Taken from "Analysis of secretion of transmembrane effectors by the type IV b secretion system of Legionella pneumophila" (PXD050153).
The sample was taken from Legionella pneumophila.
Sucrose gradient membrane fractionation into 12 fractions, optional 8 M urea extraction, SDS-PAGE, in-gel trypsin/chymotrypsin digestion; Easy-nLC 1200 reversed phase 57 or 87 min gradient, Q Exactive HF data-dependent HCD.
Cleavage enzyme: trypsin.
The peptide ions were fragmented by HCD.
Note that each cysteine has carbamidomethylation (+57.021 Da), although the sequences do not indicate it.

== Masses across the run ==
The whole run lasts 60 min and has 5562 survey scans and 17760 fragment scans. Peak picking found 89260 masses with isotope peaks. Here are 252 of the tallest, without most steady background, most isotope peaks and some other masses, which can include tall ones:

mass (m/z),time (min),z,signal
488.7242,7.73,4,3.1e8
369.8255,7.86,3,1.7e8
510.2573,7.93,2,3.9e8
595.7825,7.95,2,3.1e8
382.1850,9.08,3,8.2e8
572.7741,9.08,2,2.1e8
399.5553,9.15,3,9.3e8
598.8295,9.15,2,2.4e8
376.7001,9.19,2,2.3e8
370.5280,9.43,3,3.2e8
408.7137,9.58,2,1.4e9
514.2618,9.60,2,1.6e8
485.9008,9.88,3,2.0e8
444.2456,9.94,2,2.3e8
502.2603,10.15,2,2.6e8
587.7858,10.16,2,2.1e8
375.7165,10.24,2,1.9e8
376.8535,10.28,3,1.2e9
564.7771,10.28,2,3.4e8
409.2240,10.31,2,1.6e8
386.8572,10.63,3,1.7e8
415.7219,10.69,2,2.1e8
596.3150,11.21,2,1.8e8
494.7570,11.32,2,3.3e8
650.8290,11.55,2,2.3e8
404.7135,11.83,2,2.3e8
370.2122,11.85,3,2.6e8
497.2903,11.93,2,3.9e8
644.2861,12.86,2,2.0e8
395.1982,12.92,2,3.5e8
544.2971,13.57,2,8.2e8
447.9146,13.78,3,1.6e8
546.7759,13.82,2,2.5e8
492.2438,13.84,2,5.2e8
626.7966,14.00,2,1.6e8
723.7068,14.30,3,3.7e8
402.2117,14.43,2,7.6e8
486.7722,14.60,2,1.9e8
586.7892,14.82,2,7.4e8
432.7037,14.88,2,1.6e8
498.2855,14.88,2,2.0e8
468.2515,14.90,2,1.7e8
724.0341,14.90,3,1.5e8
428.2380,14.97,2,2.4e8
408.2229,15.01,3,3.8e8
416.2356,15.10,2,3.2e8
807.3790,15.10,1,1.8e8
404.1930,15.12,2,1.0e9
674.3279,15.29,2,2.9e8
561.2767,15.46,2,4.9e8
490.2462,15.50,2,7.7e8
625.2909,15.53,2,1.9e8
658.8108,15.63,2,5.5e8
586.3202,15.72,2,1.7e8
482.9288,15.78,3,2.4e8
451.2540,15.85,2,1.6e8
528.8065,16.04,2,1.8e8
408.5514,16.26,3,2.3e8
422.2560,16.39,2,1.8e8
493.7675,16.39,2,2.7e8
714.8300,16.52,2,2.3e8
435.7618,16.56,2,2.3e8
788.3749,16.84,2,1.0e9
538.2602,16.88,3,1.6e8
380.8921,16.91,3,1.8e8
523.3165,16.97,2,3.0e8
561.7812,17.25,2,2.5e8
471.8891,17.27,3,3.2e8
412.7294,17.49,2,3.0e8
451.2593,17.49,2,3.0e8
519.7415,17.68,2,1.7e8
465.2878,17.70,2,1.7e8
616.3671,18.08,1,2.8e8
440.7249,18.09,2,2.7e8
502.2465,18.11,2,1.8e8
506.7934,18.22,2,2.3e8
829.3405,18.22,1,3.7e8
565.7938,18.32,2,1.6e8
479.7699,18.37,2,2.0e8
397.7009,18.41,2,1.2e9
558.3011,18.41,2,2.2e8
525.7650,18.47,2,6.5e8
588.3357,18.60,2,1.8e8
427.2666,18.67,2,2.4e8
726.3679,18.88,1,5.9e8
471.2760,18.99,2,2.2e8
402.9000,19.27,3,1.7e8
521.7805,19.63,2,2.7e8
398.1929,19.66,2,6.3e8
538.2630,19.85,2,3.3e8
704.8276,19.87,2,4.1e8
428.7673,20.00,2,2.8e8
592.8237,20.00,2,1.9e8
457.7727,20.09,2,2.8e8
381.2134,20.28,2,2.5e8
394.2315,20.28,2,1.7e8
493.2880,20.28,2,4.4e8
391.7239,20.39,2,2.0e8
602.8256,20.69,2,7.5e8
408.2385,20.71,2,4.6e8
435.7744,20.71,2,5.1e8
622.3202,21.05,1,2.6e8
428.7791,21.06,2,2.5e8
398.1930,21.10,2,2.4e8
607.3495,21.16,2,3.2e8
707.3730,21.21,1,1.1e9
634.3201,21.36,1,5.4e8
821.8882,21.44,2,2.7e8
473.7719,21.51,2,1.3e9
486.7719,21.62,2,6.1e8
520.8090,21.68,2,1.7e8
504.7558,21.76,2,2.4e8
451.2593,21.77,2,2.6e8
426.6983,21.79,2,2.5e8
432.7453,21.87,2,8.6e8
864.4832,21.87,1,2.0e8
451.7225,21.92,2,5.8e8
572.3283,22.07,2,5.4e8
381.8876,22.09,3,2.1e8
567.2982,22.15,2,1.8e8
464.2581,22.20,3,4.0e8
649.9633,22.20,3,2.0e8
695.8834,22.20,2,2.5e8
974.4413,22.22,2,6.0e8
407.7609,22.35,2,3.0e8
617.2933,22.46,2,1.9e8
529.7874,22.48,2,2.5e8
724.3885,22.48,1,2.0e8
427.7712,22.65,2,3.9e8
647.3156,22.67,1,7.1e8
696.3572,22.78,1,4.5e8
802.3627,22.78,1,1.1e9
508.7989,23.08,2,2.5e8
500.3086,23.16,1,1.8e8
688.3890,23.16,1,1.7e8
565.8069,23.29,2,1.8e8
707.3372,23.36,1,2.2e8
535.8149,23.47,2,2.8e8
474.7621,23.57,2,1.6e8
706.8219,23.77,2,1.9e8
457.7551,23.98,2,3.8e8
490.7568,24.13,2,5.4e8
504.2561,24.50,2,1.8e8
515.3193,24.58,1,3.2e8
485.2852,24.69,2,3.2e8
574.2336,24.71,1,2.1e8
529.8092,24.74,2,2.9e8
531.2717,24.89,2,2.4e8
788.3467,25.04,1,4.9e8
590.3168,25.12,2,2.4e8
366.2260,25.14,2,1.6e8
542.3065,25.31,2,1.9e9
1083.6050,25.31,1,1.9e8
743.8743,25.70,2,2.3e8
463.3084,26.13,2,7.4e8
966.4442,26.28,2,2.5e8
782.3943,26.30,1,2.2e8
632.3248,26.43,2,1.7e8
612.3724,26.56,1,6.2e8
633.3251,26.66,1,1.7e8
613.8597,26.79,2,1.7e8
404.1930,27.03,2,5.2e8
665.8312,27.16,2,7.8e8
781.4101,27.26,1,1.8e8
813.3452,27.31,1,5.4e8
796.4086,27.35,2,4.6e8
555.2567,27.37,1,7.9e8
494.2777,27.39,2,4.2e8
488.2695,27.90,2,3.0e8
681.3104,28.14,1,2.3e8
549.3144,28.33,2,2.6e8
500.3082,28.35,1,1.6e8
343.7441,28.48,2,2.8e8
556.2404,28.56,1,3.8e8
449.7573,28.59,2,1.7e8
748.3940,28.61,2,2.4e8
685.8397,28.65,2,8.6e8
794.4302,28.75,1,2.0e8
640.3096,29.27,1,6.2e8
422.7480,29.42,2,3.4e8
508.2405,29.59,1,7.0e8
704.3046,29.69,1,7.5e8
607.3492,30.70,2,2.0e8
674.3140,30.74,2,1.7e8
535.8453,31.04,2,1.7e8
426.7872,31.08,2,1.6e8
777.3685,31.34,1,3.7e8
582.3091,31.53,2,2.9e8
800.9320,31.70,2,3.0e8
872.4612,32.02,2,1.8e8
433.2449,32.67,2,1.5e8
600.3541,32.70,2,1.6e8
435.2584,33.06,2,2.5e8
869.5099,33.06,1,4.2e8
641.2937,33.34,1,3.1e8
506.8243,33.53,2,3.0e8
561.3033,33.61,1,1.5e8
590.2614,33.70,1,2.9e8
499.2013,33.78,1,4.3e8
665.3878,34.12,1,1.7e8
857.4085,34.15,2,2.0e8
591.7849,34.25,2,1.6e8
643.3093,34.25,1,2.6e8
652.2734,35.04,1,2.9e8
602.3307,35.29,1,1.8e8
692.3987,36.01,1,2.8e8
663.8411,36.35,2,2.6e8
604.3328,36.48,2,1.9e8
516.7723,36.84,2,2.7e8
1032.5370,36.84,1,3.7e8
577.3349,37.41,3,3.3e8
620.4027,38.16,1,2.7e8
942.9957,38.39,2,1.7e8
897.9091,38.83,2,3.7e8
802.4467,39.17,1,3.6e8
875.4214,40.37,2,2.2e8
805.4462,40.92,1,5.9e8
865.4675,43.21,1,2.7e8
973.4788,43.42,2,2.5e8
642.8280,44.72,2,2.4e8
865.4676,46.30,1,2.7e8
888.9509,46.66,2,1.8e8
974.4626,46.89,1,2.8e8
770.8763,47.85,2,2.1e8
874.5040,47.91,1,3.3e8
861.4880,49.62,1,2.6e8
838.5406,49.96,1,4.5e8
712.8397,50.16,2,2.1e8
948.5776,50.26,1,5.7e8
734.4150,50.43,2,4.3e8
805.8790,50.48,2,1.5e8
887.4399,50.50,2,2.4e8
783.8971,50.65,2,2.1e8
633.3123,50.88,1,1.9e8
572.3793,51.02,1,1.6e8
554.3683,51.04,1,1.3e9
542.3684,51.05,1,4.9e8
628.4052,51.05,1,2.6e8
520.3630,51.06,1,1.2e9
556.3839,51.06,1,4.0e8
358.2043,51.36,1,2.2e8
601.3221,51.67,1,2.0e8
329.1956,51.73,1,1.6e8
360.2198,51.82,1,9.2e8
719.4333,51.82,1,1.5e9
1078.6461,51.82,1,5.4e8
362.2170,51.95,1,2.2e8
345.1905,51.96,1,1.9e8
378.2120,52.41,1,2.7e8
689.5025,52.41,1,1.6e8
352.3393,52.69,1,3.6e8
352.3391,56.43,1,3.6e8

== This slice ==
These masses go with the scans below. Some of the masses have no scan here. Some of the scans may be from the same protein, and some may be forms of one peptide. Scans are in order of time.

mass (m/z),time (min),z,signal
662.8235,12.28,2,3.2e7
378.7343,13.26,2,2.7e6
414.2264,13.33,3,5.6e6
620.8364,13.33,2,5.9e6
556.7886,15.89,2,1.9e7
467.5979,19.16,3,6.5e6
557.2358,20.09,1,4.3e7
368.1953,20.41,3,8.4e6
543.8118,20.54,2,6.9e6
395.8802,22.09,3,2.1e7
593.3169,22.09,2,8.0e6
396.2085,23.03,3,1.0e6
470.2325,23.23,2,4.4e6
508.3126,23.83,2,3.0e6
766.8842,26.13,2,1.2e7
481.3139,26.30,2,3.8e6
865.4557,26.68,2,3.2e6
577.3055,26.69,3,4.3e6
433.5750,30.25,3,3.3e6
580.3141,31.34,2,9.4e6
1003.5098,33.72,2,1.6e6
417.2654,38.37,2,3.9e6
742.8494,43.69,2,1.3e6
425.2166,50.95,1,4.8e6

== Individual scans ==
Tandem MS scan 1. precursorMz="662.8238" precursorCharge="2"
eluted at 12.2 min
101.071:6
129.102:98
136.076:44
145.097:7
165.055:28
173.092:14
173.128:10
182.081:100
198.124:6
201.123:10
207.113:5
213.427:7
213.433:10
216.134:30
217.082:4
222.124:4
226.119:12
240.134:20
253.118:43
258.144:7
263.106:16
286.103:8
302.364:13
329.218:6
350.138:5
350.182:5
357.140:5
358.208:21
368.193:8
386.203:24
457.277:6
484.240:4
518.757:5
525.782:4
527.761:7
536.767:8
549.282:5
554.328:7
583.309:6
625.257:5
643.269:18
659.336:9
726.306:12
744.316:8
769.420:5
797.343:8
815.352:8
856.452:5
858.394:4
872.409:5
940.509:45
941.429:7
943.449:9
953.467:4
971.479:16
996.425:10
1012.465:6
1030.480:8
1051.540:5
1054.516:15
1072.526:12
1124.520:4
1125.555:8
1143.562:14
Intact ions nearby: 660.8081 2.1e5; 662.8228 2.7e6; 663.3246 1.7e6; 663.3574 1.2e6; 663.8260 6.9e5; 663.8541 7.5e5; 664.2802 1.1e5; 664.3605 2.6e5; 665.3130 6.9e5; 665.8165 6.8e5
Candidates: unknown
Part of the spectrum fits: EKQPAISDVPNK, charge 2, m/z 663.36; its peaks: b_2 258.144, y_3 358.208, b_3 386.203, y_4 457.277, y_6 659.336, y_9 940.509

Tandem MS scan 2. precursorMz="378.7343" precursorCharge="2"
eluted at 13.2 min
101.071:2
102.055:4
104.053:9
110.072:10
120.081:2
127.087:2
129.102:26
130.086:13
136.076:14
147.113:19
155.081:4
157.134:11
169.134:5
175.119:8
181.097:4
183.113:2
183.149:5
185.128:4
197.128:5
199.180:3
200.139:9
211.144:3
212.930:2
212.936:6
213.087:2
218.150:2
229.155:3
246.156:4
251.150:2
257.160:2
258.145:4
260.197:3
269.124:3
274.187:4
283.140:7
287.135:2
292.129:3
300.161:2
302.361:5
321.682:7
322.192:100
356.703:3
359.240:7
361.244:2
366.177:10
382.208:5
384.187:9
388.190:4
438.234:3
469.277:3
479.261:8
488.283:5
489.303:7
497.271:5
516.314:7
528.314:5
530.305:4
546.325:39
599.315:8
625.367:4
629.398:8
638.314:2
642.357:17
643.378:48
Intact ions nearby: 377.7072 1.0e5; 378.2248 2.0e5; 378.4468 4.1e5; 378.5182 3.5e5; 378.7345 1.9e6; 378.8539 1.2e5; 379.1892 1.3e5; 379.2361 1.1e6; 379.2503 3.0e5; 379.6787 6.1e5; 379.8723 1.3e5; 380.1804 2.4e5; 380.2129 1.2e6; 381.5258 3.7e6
Candidates:
1) IPGGATIK - good, 95%
From: General secretion pathway protein C (lspC, A0A130PW51)
Fragment ions:
mz,ion
127.087,PG-CO internal
129.102,y_1-H2O
130.086,y_1-NH3
147.113,y_1
155.081,PG internal
183.149,a_2
211.144,b_2
260.197,y_2
283.140,PGGA internal
287.135,GGAT internal
322.192,y_7++
361.244,y_3
384.187,PGGAT internal
469.277,a_6
479.261,b_6-H2O
489.303,y_5
497.271,b_6
528.314,y_6-H2O
546.325,y_6
625.367,y_7-H2O
643.378,y_7

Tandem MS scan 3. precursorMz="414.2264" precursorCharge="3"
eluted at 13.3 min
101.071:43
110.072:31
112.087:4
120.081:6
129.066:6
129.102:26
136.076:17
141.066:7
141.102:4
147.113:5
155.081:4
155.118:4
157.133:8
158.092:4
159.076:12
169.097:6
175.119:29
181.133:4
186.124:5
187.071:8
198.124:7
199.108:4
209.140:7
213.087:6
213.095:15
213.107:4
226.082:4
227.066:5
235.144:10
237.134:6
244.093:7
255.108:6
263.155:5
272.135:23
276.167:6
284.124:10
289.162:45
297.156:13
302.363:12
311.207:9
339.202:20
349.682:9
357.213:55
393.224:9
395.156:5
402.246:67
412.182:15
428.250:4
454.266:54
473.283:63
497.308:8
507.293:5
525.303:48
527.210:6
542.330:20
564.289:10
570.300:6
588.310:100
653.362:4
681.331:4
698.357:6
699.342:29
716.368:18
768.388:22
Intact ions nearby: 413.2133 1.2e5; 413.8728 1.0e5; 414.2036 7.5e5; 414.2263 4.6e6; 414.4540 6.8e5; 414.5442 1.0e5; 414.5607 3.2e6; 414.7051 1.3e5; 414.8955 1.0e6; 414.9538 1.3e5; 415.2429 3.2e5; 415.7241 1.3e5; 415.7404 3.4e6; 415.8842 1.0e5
Candidates:
1) KIDPAQDAINR - firm, 99%
From: Type 4 apparatus protein DotZ (dotZ, Q5ZV91)
Fragment ions:
mz,ion
101.071,imm Q
112.087,imm R-NH3
141.102,PA-CO internal
158.092,y_1-NH3
159.076,DA-CO internal
169.097,PA internal
175.119,y_1
187.071,DA internal
213.087,DP internal
244.093,QD internal
263.155,b_5++
272.135,y_2-NH3
284.124,DPA internal
289.162,y_2
297.156,PAQ internal
339.202,b_3-H2O
349.682,y_6-H2O++
357.213,b_3
402.246,y_3
412.182,DPAQ internal
454.266,b_4
473.283,y_4
497.308,a_5
507.293,b_5-H2O
525.303,b_5
570.300,y_5-H2O
588.310,y_5
653.362,b_6
698.357,y_6-H2O
699.342,y_6-NH3
716.368,y_6
768.388,b_7

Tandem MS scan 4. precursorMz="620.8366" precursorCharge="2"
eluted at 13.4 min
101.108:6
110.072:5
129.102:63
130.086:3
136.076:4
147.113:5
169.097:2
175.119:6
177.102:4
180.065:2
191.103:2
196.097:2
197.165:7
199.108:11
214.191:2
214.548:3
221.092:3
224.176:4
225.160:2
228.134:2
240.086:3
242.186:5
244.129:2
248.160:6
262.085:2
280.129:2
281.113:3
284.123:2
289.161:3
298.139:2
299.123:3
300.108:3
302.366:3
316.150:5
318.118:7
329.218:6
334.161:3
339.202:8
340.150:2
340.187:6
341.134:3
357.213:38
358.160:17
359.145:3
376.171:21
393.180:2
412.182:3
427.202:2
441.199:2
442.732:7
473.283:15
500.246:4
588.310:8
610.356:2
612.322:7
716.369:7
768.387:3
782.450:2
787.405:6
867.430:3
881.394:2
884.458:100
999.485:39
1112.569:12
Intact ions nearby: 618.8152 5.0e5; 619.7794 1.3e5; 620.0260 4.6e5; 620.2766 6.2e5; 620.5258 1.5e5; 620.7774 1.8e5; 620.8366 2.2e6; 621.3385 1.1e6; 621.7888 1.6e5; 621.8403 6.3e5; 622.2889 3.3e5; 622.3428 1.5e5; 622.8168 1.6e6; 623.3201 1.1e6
Same neutral mass as scan 3, in a different charge state and at about the same time. The peaks in common include scan 3's b_3, b_7, y_1, y_2, y_4, y_5 and y_6.
Candidates:
1) KIDPAQDAINR - firm, 99%
From: Type 4 apparatus protein DotZ (dotZ, Q5ZV91)
Fragment ions:
mz,ion
101.108,a_1
169.097,PA internal
175.119,y_1
214.191,a_2
224.176,b_2-H2O
225.160,b_2-NH3
228.134,IN internal
242.186,b_2
284.123,DPA internal
289.161,y_2
329.218,a_3
339.202,b_3-H2O
340.187,b_3-NH3
357.213,b_3
412.182,DPAQ internal
442.732,y_8++
473.283,y_4
500.246,y_9++
588.310,y_5
612.322,p-NH3++
716.369,y_6
768.387,b_7
787.405,y_7
867.430,y_8-NH3
884.458,y_8
999.485,y_9
1112.569,y_10

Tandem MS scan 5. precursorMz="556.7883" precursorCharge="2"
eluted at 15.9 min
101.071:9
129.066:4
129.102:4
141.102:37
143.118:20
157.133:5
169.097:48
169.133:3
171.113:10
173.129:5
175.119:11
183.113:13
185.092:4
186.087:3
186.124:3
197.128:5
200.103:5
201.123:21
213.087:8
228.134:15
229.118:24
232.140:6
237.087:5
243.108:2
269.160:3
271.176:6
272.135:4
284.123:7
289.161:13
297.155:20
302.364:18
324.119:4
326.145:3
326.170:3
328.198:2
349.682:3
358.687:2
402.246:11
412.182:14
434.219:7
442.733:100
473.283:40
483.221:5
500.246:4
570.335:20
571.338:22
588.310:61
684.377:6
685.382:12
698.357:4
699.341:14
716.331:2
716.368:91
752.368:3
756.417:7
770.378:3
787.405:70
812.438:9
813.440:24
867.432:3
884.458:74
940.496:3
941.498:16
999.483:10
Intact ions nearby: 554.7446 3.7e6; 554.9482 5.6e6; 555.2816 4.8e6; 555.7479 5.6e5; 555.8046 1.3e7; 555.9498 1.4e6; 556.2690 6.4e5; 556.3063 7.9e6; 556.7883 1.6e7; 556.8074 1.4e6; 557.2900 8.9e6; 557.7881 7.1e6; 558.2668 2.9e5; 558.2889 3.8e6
Relative to scan 3, the neutral mass is about 128.10 Da lighter. The peaks in common include scan 3's y_1, y_2, y_3, y_4, y_5 and y_6. Shifted by that mass: that scan's b_3 to 229.118 (b_2 here), b_4 to 326.170 (b_3 here).
Candidates:
1) IDPAQDAINR - firm, 99%
From: Type 4 apparatus protein DotZ (dotZ, Q5ZV91)
Fragment ions:
mz,ion
101.071,imm Q
141.102,PA-CO internal
169.097,PA internal
175.119,y_1
185.092,DP-CO internal
200.103,AQ internal
201.123,a_2
213.087,DP internal
229.118,b_2
272.135,y_2-NH3
284.123,DPA internal
289.161,y_2
297.155,PAQ internal
326.170,b_3
349.682,y_6-H2O++
358.687,y_6++
402.246,y_3
412.182,DPAQ internal
434.219,y_8-NH3++
442.733,y_8++
473.283,y_4
483.221,PAQDA internal
500.246,y_9++
588.310,y_5
698.357,y_6-H2O
699.341,y_6-NH3
716.368,y_6
770.378,y_7-NH3
787.405,y_7
867.432,y_8-NH3
884.458,y_8
999.483,y_9
Probably co-isolated: GLGAGANPQIGR, charge 2, m/z 555.80; its peaks: b_2 171.113, b_3 228.134, y_2 232.140, y_5 570.335, y_6 684.377, y_8 812.438, y_10 940.496

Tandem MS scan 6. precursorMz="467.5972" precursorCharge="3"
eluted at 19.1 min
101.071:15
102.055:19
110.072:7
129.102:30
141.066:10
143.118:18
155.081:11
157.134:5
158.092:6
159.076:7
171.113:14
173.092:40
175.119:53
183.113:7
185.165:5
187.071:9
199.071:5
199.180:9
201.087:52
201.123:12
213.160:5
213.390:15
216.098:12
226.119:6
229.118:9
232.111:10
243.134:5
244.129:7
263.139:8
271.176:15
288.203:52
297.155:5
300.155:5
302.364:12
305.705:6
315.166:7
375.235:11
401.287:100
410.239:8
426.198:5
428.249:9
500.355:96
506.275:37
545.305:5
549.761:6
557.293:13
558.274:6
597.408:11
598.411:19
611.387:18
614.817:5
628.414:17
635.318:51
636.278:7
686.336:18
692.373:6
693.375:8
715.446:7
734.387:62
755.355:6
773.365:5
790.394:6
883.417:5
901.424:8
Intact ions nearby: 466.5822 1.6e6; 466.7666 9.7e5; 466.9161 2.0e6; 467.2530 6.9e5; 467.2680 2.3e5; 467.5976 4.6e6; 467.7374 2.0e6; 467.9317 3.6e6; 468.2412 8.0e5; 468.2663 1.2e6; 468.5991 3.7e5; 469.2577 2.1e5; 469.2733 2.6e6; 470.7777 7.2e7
Candidates:
1) ADKIEESQVIIR - firm, 99%
From: General secretion pathway protein C (lspC, A0A130PW51)
Fragment ions:
mz,ion
101.071,imm Q
102.055,imm E
158.092,y_1-NH3
159.076,a_2
175.119,y_1
185.165,VI-CO internal
187.071,b_2
213.160,VI internal
216.098,SQ internal
243.134,IE internal
244.129,DK internal
271.176,y_2-NH3
288.203,y_2
297.155,b_3-H2O
315.166,b_3
401.287,y_3
410.239,b_4-H2O
428.249,b_4
500.355,y_4
557.293,b_5
611.387,y_5-NH3
628.414,y_5
686.336,b_6
715.446,y_6
755.355,b_7-H2O
773.365,b_7
883.417,b_8-H2O
901.424,b_8

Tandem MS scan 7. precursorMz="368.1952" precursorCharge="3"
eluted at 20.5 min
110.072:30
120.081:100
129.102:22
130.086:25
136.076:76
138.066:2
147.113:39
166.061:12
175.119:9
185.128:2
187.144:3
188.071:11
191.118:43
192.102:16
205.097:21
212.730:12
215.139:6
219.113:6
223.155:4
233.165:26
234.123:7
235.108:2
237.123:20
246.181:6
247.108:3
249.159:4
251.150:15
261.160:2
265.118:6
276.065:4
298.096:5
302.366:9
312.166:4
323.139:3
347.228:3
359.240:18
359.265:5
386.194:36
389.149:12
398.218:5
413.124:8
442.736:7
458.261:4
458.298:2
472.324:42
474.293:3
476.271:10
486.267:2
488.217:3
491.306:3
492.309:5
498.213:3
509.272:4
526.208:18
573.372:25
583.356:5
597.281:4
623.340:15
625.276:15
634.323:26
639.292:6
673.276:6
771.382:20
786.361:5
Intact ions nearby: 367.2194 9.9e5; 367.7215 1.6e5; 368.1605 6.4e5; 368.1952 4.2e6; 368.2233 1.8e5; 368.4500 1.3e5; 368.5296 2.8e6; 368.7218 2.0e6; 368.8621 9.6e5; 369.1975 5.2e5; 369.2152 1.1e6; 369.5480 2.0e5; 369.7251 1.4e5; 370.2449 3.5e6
Candidates:
1) AFIHCDLVK - firm, 99%
From: Type 4 apparatus protein DotZ (dotZ, Q5ZV91)
Fragment ions:
mz,ion
110.072,imm H
120.081,imm F
129.102,y_1-H2O
130.086,y_1-NH3
147.113,y_1
191.118,a_2
219.113,b_2
246.181,y_2
359.265,y_3
386.194,y_6++
389.149,CDL internal
398.218,FIH internal
413.124,HCD internal
442.736,y_7++
474.293,y_4
488.217,CDLV internal
526.208,IHCD internal
634.323,y_5
771.382,y_6

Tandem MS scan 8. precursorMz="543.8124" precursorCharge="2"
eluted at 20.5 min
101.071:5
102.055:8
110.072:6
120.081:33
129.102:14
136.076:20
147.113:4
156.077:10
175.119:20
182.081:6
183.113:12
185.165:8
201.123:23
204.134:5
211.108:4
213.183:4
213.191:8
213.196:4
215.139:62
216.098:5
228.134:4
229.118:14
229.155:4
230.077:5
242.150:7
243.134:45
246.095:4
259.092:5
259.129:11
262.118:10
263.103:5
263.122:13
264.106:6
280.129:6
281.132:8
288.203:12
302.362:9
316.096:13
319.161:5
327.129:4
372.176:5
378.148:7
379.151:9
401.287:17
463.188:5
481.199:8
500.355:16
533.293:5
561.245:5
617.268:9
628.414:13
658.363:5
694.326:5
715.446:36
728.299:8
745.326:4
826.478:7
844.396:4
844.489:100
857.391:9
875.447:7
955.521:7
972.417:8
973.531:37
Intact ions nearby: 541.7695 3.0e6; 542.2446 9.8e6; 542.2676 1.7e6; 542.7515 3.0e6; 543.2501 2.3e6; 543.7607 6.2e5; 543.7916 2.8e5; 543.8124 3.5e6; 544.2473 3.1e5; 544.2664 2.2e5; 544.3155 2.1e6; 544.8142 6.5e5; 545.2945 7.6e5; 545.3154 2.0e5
Against scan 6, this peptide measures about 314.16 Da lighter. Shared peaks include that scan's y_1, y_2, y_3, y_4, y_5 and y_6. Shifted by that mass: that scan's b_5 to 243.134 (b_2 here), b_6 to 372.176 (b_3 here).
Candidates:
1) IEESQVIIR - firm, 99%
From: General secretion pathway protein C (lspC, A0A130PW51)
Fragment ions:
mz,ion
101.071,imm Q
102.055,imm E
175.119,y_1
215.139,a_2
216.098,SQ internal
228.134,QV internal
243.134,b_2
259.092,EE internal
288.203,y_2
372.176,b_3
401.287,y_3
500.355,y_4
628.414,y_5
715.446,y_6
826.478,y_7-H2O
844.489,y_7
955.521,y_8-H2O
973.531,y_8

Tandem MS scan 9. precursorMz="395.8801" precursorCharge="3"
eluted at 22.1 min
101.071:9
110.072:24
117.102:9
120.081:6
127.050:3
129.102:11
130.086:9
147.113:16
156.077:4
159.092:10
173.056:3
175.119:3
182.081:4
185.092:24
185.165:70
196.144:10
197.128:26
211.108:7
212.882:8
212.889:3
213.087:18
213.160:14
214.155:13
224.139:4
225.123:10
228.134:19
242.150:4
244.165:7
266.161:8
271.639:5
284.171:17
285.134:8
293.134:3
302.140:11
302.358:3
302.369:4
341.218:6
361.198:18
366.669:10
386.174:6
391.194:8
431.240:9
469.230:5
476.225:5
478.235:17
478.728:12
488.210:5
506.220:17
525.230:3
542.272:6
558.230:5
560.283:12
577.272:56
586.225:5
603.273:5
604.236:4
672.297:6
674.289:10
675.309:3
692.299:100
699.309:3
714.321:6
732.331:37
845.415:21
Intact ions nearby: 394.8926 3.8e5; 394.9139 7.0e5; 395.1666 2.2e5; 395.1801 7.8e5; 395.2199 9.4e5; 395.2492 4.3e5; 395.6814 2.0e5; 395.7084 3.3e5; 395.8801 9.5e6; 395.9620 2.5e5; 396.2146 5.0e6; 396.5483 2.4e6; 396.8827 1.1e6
Candidates:
1) LVQLGDEFHK - firm, 99%
From: Type 4 apparatus protein DotZ (dotZ, Q5ZV91)
Fragment ions:
mz,ion
101.071,imm Q
110.072,imm H
120.081,imm F
129.102,y_1-H2O
130.086,y_1-NH3
147.113,y_1
185.165,a_2
213.160,b_2
266.161,y_2-H2O
271.639,y_4-H2O++
284.171,y_2
341.218,b_3
366.669,y_6++
431.240,y_3
478.235,y_8-H2O++
478.728,y_8-NH3++
542.272,y_4-H2O
560.283,y_4
675.309,y_5
714.321,y_6-H2O
732.331,y_6
845.415,y_7

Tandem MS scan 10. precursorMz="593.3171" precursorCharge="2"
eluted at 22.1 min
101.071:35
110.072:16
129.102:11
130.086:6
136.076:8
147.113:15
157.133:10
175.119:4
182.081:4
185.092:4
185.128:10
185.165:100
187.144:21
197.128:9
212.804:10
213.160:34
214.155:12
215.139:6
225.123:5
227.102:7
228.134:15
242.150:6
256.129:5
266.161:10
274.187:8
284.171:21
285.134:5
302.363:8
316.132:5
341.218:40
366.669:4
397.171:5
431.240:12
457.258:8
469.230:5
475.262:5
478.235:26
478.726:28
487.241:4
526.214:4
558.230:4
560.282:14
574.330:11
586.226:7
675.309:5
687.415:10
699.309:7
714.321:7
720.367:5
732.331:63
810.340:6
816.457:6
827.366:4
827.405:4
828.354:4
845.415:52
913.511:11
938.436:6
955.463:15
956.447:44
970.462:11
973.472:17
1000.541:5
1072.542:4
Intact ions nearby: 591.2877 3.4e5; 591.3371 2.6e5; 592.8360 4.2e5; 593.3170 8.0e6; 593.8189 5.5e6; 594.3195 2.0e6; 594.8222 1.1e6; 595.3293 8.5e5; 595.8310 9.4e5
Same neutral mass as scan 9, at another charge and at about the same time. Recurring here: that scan's y_1, y_2, y_3, y_4, y_5, y_6, y_6++ and y_7.
Candidates:
1) LVQLGDEFHK - firm, 99%
From: Type 4 apparatus protein DotZ (dotZ, Q5ZV91)
Fragment ions:
mz,ion
101.071,imm Q
110.072,imm H
129.102,y_1-H2O
130.086,y_1-NH3
147.113,y_1
185.165,a_2
213.160,b_2
214.155,QL-CO internal
228.134,VQ internal
242.150,QL internal
266.161,y_2-H2O
284.171,y_2
285.134,FH internal
341.218,b_3
366.669,y_6++
431.240,y_3
478.235,y_8-H2O++
478.726,y_8-NH3++
487.241,y_8++
560.282,y_4
675.309,y_5
714.321,y_6-H2O
732.331,y_6
827.405,y_7-H2O
845.415,y_7
955.463,y_8-H2O
956.447,y_8-NH3
973.472,y_8
1072.542,y_9

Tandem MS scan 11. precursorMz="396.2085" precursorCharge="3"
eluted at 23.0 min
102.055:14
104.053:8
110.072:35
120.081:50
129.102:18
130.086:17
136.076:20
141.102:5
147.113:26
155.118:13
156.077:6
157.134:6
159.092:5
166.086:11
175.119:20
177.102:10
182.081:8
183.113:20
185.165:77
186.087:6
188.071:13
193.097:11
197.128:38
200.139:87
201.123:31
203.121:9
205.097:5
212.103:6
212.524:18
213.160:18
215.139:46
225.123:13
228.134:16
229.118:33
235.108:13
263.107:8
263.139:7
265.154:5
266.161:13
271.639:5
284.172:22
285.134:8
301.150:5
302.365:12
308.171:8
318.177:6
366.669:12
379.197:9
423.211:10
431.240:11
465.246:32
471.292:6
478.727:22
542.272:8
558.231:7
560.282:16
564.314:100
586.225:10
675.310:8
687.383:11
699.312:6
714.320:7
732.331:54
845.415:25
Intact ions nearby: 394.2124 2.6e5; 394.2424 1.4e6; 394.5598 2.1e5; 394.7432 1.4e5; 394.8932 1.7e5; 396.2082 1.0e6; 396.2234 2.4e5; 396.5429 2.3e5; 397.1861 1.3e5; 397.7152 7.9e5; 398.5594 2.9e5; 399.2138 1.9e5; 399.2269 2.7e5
Against scan 10, this peptide measures about 0.98 Da heavier. The peaks in common include that scan's y_1, y_2, y_3, y_4, y_5, y_6, y_6++ and y_7.
Candidates:
1) LVQ[Deamidated]LGDEFHK - firm, 98%
From: Type 4 apparatus protein DotZ (dotZ, Q5ZV91)
Fragment ions:
mz,ion
102.055,imm E
110.072,imm H
120.081,imm F
129.102,y_1-H2O
130.086,y_1-NH3
147.113,y_1
185.165,a_2
213.160,b_2
266.161,y_2-H2O
271.639,y_4-H2O++
284.172,y_2
366.669,y_6++
423.211,y_7++
431.240,y_3
478.727,y_8-H2O++
542.272,y_4-H2O
560.282,y_4
675.310,y_5
714.320,y_6-H2O
732.331,y_6
845.415,y_7

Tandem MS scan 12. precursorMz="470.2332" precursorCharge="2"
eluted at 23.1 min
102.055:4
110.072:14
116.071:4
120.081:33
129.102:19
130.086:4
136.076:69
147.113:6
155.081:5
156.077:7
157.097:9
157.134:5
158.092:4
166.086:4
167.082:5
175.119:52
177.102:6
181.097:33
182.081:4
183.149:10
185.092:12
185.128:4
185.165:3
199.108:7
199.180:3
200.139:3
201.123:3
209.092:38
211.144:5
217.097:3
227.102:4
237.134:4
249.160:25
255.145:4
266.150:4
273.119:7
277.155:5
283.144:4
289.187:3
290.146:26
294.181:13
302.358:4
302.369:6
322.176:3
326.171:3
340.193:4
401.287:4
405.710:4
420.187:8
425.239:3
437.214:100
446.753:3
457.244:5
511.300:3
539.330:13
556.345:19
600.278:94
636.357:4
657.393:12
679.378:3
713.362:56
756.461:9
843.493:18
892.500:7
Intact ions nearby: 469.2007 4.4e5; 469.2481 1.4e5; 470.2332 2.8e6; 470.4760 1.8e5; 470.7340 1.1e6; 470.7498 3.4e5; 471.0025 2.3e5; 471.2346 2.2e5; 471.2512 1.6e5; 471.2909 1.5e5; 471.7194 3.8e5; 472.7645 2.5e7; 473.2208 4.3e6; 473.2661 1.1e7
Candidates:
1) EPLYFDR - firm, 99%
From: Type 4 apparatus protein DotZ (dotZ, Q5ZV91)
Fragment ions:
mz,ion
102.055,a_1
120.081,imm F
136.076,imm Y
158.092,y_1-NH3
175.119,y_1
183.149,PL-CO internal
199.108,a_2
209.092,b_2-H2O
211.144,PL internal
227.102,b_2
249.160,LY-CO internal
273.119,y_2-NH3
277.155,LY internal
290.146,y_2
322.176,b_3-H2O
405.710,y_6++
420.187,y_3-NH3
437.214,y_3
600.278,y_4
713.362,y_5

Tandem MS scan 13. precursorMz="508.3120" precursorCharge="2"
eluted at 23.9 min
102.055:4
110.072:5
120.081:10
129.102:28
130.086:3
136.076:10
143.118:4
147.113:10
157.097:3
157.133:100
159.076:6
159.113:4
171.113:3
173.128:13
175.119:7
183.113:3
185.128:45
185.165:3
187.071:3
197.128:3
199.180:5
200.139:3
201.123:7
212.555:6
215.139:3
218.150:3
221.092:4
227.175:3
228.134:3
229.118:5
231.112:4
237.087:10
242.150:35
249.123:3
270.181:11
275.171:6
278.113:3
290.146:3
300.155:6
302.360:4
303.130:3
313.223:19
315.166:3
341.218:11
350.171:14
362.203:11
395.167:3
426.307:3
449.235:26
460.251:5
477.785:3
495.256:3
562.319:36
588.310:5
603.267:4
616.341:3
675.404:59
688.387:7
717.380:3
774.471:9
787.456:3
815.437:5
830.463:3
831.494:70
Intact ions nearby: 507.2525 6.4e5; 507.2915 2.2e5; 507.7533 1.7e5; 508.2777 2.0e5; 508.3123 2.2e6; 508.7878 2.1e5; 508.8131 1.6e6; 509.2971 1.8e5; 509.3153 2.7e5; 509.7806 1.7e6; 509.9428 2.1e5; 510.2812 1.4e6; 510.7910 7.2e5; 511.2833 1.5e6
Candidates:
1) ALGVIISSGAK - firm, 99%
From: Acyltransferase (JBJ86_04310, A0AAN5PEH5)
Fragment ions:
mz,ion
129.102,y_1-H2O
130.086,y_1-NH3
143.118,LG-CO internal
147.113,y_1
157.097,GV internal
157.133,a_2
171.113,LG internal
185.128,b_2
199.180,II-CO internal
200.139,y_2-H2O
201.123,y_2-NH3
218.150,y_2
227.175,II internal
242.150,b_3
270.181,LGV internal
275.171,y_3
303.130,SSGA internal
313.223,a_4
341.218,b_4
362.203,y_4
449.235,y_5
562.319,y_6
675.404,y_7
774.471,y_8
831.494,y_9

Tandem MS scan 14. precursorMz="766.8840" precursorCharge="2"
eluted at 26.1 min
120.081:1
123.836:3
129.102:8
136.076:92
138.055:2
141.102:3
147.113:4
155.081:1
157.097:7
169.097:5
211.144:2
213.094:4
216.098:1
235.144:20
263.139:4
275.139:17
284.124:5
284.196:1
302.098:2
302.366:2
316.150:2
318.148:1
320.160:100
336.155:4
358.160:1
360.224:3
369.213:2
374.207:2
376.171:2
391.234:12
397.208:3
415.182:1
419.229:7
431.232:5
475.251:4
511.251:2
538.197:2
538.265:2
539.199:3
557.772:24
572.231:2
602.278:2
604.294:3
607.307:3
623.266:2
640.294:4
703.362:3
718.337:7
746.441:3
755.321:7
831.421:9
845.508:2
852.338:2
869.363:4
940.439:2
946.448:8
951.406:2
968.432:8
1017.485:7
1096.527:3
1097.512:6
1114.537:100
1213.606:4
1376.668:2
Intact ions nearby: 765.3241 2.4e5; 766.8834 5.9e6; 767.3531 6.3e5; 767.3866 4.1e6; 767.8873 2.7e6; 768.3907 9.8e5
Candidates:
1) GVYVPADLNEDNVK - firm, 99%
From: General secretion pathway protein C (lspC, A0A130PW51)
Fragment ions:
mz,ion
129.102,a_2
136.076,imm Y
141.102,PA-CO internal
147.113,y_1
157.097,b_2
169.097,PA internal
235.144,VY-CO internal
263.139,VY internal
284.124,PAD internal
320.160,b_3
360.224,y_3
391.234,a_4
397.208,PADL internal
419.229,b_4
431.232,YVPA internal
475.251,y_4
511.251,PADLN internal
557.772,y_10++
604.294,y_5
607.307,y_11++
640.294,PADLNE internal
718.337,y_6
831.421,y_7
946.448,y_8
1017.485,y_9
1096.527,y_10-H2O
1097.512,y_10-NH3
1114.537,y_10
1213.606,y_11
1376.668,y_12

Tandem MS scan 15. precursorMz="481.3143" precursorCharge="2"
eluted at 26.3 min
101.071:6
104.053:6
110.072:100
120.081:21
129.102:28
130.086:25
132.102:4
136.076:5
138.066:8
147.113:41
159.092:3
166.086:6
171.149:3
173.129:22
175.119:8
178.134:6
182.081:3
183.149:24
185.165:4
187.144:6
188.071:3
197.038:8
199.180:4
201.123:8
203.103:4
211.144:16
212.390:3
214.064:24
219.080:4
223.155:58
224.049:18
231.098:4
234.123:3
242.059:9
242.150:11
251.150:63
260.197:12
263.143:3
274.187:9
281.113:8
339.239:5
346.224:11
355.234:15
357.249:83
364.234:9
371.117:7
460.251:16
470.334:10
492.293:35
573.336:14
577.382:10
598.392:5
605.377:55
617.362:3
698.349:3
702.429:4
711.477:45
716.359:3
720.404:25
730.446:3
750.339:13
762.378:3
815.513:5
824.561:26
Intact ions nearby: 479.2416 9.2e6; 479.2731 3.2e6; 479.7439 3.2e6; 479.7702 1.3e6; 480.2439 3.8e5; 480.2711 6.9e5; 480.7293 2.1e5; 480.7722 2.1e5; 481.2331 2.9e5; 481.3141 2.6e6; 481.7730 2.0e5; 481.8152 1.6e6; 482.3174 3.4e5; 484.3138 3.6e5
Candidates:
1) HLLQIPLK - firm, 99%
From: Type 4 apparatus protein DotZ (dotZ, Q5ZV91)
Fragment ions:
mz,ion
101.071,imm Q
110.072,imm H
129.102,y_1-H2O
130.086,y_1-NH3
147.113,y_1
183.149,IP-CO internal
211.144,IP internal
223.155,a_2
242.150,LQ internal
251.150,b_2
260.197,y_2
339.239,y_3-H2O
346.224,b_3-H2O
355.234,LLQ internal
357.249,y_3
364.234,b_3
470.334,y_4
492.293,b_4
577.382,a_5
598.392,y_5
605.377,b_5
702.429,b_6
711.477,y_6
815.513,b_7
824.561,y_7

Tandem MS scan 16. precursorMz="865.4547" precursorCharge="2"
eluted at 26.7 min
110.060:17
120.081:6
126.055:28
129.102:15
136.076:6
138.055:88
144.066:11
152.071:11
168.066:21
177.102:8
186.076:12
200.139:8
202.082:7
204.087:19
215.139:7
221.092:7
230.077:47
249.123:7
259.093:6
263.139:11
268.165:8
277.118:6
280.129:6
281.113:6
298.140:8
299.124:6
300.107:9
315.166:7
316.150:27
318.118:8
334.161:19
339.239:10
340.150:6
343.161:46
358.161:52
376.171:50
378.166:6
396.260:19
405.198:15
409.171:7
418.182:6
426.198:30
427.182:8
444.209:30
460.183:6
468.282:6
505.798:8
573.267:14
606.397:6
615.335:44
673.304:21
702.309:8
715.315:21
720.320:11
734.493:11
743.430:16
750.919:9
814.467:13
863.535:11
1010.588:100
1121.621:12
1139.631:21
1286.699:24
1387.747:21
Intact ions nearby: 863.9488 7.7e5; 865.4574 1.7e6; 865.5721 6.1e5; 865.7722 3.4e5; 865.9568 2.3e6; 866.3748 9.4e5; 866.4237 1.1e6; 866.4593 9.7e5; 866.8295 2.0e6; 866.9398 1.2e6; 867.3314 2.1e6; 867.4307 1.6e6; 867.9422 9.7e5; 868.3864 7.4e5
Candidates:
1) NDLTFEPVAKPLKEE - firm, 99%
From: General secretion pathway protein C (lspC, A0A130PW51)
Fragment ions:
mz,ion
120.081,imm F
200.139,AK internal
202.082,a_2
215.139,LT internal
230.077,b_2
249.123,TF internal
259.093,y_2-H2O
268.165,PVA internal
277.118,FE internal
315.166,a_3
339.239,KPL internal
343.161,b_3
378.166,TFE internal
396.260,PVAK internal
405.198,y_3
426.198,b_4-H2O
427.182,b_4-NH3
444.209,b_4
468.282,PLKE internal
505.798,y_9++
573.267,b_5-H2O
606.397,PVAKPL internal
615.335,y_5
702.309,b_6-H2O
720.320,b_6
743.430,y_6
750.919,y_13++
814.467,y_7
1010.588,y_9
1121.621,y_10-H2O
1139.631,y_10
1286.699,y_11
1387.747,y_12

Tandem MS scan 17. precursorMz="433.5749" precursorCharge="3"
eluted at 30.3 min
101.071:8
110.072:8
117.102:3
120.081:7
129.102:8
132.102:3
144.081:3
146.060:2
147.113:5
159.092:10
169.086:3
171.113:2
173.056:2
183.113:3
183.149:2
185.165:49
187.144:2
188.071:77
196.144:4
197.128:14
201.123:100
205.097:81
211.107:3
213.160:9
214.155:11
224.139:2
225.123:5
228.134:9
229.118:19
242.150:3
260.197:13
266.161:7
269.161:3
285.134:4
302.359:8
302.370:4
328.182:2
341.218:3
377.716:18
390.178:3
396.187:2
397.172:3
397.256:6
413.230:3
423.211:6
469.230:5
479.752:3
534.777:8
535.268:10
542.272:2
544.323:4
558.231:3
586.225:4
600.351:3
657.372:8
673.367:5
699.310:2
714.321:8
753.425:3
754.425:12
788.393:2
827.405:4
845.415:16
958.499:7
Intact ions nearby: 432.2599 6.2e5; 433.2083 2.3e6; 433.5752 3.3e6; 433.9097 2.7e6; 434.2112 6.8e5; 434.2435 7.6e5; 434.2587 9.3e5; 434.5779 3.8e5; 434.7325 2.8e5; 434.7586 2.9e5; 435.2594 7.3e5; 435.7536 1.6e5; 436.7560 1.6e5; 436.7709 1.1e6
Against scan 10, this peptide measures about 113.08 Da heavier. Recurring here: scan 10's b_2 and b_3. Moved by the same mass: that scan's y_1 to 260.197 (y_2 here), y_2 to 397.256 (y_3 here), y_3 to 544.323 (y_4 here), y_4 to 673.367 (y_5 here), y_5 to 788.393 (y_6 here).
Candidates:
1) LVQLGDEFHKL - firm, 99%
From: Type 4 apparatus protein DotZ (dotZ, Q5ZV91)
Fragment ions:
mz,ion
101.071,imm Q
110.072,imm H
120.081,imm F
132.102,y_1
185.165,a_2
213.160,b_2
260.197,y_2
328.182,y_5-H2O++
341.218,b_3
397.256,y_3
413.230,FHK internal
423.211,y_7++
479.752,y_8++
534.777,y_9-H2O++
535.268,y_9-NH3++
542.272,EFHK internal
544.323,y_4
673.367,y_5
788.393,y_6
827.405,y_7-H2O
845.415,y_7
958.499,y_8

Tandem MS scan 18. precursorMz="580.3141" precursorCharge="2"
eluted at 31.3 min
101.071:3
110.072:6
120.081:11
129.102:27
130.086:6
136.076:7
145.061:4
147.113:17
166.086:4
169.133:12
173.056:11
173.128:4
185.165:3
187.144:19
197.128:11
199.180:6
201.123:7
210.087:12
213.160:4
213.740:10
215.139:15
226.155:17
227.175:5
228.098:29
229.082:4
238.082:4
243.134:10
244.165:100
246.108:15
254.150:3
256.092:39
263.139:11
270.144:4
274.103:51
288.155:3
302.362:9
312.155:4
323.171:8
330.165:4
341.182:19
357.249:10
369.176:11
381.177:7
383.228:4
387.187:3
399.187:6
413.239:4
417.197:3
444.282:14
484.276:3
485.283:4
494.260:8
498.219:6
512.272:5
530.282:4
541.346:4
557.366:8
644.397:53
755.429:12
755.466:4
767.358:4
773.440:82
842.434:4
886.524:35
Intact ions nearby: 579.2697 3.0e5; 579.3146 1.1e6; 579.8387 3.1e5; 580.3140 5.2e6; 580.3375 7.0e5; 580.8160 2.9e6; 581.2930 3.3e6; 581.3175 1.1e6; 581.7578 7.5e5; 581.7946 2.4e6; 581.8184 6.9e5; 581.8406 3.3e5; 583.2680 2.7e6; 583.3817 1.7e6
Candidates:
1) DGTLESLSLPK - firm, 99%
From: General secretion pathway protein C (lspC, A0A130PW51)
Fragment ions:
mz,ion
129.102,y_1-H2O
130.086,y_1-NH3
145.061,a_2
147.113,y_1
173.056,b_2
173.128,SL-CO internal
187.144,TL-CO internal
197.128,TL-H2O internal
201.123,SL internal
215.139,TL internal
226.155,y_2-H2O
243.134,LE internal
244.165,y_2
246.108,a_3
256.092,b_3-H2O
270.144,SLS-H2O internal
274.103,b_3
288.155,SLS internal
312.155,LES-H2O internal
330.165,LES internal
357.249,y_3
369.176,b_4-H2O
387.187,b_4
417.197,ESLS internal
444.282,y_4
485.283,y_9-H2O++
498.219,b_5-H2O
557.366,y_5
644.397,y_6
755.429,y_7-H2O
773.440,y_7
886.524,y_8

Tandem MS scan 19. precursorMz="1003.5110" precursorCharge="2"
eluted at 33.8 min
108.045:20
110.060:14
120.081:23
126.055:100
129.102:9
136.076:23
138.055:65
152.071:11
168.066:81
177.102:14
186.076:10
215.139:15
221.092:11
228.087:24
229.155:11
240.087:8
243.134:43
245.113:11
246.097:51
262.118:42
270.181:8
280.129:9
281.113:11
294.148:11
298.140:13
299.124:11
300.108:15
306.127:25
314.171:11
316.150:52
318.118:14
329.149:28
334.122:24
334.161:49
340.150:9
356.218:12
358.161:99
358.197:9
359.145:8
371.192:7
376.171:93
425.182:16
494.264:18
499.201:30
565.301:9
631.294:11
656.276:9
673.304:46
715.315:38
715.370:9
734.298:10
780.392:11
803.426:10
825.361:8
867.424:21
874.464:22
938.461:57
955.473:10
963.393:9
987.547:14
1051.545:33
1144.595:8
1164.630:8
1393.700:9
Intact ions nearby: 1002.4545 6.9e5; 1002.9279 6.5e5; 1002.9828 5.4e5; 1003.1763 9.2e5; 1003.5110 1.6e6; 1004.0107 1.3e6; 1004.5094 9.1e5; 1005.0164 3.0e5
Candidates:
1) LELEQDNLIASSQASLM[Oxidation]K - firm, 99%
From: Type 4 apparatus protein DotZ (dotZ, Q5ZV91)
Fragment ions:
mz,ion
129.102,y_1-H2O
215.139,a_2
243.134,b_2
294.148,y_2
356.218,b_3
494.264,y_4
565.301,y_5
780.392,y_7
803.426,y_8-CH4SO
825.361,b_7-NH3
867.424,y_8
874.464,y_9-CH4SO
938.461,y_9
955.473,b_8
987.547,y_10-CH4SO
1051.545,y_10
1164.630,y_11
1393.700,y_13

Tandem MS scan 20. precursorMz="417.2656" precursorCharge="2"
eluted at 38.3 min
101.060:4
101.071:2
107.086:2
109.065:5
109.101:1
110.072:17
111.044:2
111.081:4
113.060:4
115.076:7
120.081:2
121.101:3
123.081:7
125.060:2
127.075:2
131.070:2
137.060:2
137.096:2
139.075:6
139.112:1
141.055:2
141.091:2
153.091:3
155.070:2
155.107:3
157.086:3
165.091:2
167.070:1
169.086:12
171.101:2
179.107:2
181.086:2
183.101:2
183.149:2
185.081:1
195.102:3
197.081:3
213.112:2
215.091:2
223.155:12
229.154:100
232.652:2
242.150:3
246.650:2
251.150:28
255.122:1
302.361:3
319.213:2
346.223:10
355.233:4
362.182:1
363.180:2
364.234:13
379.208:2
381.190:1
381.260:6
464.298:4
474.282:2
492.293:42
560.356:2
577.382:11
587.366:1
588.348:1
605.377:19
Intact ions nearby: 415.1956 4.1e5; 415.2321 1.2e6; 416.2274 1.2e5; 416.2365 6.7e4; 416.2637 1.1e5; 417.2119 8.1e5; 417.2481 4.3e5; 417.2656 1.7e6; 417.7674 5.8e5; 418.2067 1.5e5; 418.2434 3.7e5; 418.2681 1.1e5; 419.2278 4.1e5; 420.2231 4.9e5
Relative to scan 15, the neutral mass is about 128.10 Da lighter. The peaks in common include that scan's b_2, b_3, b_4 and b_5. Shifted by that mass: that scan's y_3 to 229.154 (y_2 here).
Candidates:
1) HLLQIPL - fair, 80%
From: Type 4 apparatus protein DotZ (dotZ, Q5ZV91), if the peptide is right
Fragment ions:
mz,ion
101.071,imm Q
110.072,imm H
223.155,a_2
229.154,y_2
242.150,LQ internal
246.650,b_4++
251.150,b_2
346.223,b_3-H2O
355.233,LLQ internal
364.234,b_3
464.298,a_4
474.282,b_4-H2O
492.293,b_4
577.382,a_5
587.366,b_5-H2O
588.348,b_5-NH3
605.377,b_5

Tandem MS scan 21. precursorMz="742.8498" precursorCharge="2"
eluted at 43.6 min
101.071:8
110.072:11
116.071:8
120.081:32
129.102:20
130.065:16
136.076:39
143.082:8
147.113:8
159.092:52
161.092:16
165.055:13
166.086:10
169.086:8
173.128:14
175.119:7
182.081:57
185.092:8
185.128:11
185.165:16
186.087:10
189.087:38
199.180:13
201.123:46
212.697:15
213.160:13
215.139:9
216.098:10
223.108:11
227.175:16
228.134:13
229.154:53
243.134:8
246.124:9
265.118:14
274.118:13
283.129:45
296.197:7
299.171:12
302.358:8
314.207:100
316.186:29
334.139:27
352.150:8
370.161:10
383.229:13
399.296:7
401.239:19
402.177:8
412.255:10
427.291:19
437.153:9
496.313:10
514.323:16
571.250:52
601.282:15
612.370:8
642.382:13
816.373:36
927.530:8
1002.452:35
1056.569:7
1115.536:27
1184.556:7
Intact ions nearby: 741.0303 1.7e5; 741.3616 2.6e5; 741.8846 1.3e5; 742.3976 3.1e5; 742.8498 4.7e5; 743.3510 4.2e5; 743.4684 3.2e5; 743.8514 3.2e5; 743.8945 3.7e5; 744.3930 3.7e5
Candidates:
1) KDDELSQWLSTY - firm, 99%
From: Type 4 apparatus protein DotZ (dotZ, Q5ZV91)
Fragment ions:
mz,ion
101.071,imm Q
136.076,imm Y
159.092,imm W
182.081,y_1
265.118,y_2-H2O
283.129,y_2
352.150,y_3-H2O
370.161,y_3
402.177,SQW internal
601.282,b_5
816.373,b_7
1002.452,b_8
1115.536,b_9
1184.556,b_10-H2O

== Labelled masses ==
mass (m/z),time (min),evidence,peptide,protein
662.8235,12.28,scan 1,not assigned,-
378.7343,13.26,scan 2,IPGGATIK,lspC
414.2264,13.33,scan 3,KIDPAQDAINR,dotZ
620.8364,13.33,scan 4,KIDPAQDAINR,dotZ
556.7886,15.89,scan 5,IDPAQDAINR,dotZ
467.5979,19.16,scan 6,ADKIEESQVIIR,lspC
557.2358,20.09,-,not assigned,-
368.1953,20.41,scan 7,AFIHCDLVK,dotZ
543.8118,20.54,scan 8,IEESQVIIR,lspC
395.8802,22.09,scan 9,LVQLGDEFHK,dotZ
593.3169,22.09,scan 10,LVQLGDEFHK,dotZ
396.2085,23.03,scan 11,LVQ[Deamidated]LGDEFHK,dotZ
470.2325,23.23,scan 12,EPLYFDR,dotZ
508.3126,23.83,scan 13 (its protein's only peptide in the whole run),ALGVIISSGAK,Acyltransferase (A0AAN5PEH5) (rests on one peptide)
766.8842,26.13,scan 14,GVYVPADLNEDNVK,lspC
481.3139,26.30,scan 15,HLLQIPLK,dotZ
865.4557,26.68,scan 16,NDLTFEPVAKPLKEE,lspC
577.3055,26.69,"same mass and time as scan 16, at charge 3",NDLTFEPVAKPLKEE,lspC
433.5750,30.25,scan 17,LVQLGDEFHKL,dotZ
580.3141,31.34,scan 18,DGTLESLSLPK,lspC
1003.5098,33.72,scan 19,LELEQDNLIASSQASLM[Oxidation]K,dotZ
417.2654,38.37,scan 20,HLLQIPL (uncertain),"dotZ, if the peptide is right"
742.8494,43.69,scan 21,KDDELSQWLSTY,dotZ
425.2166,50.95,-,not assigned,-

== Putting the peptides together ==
- Scans 2, 6, 8, 14, 16 and 18: 6 peptides of General secretion pathway protein C (lspC, A0A130PW51). These scans cover residues 72-85, 99-110, 125-132 and 144-169 of its 169 residues.
- Scans 3, 4, 5, 7, 9, 10, 11, 12, 15, 17, 19 and 21: 9 peptides of Type 4 apparatus protein DotZ (dotZ, Q5ZV91). These scans cover residues 6-17, 51-58, 111-138, 177-185 and 272-289 of its 294 residues. Scan 20 may belong here too.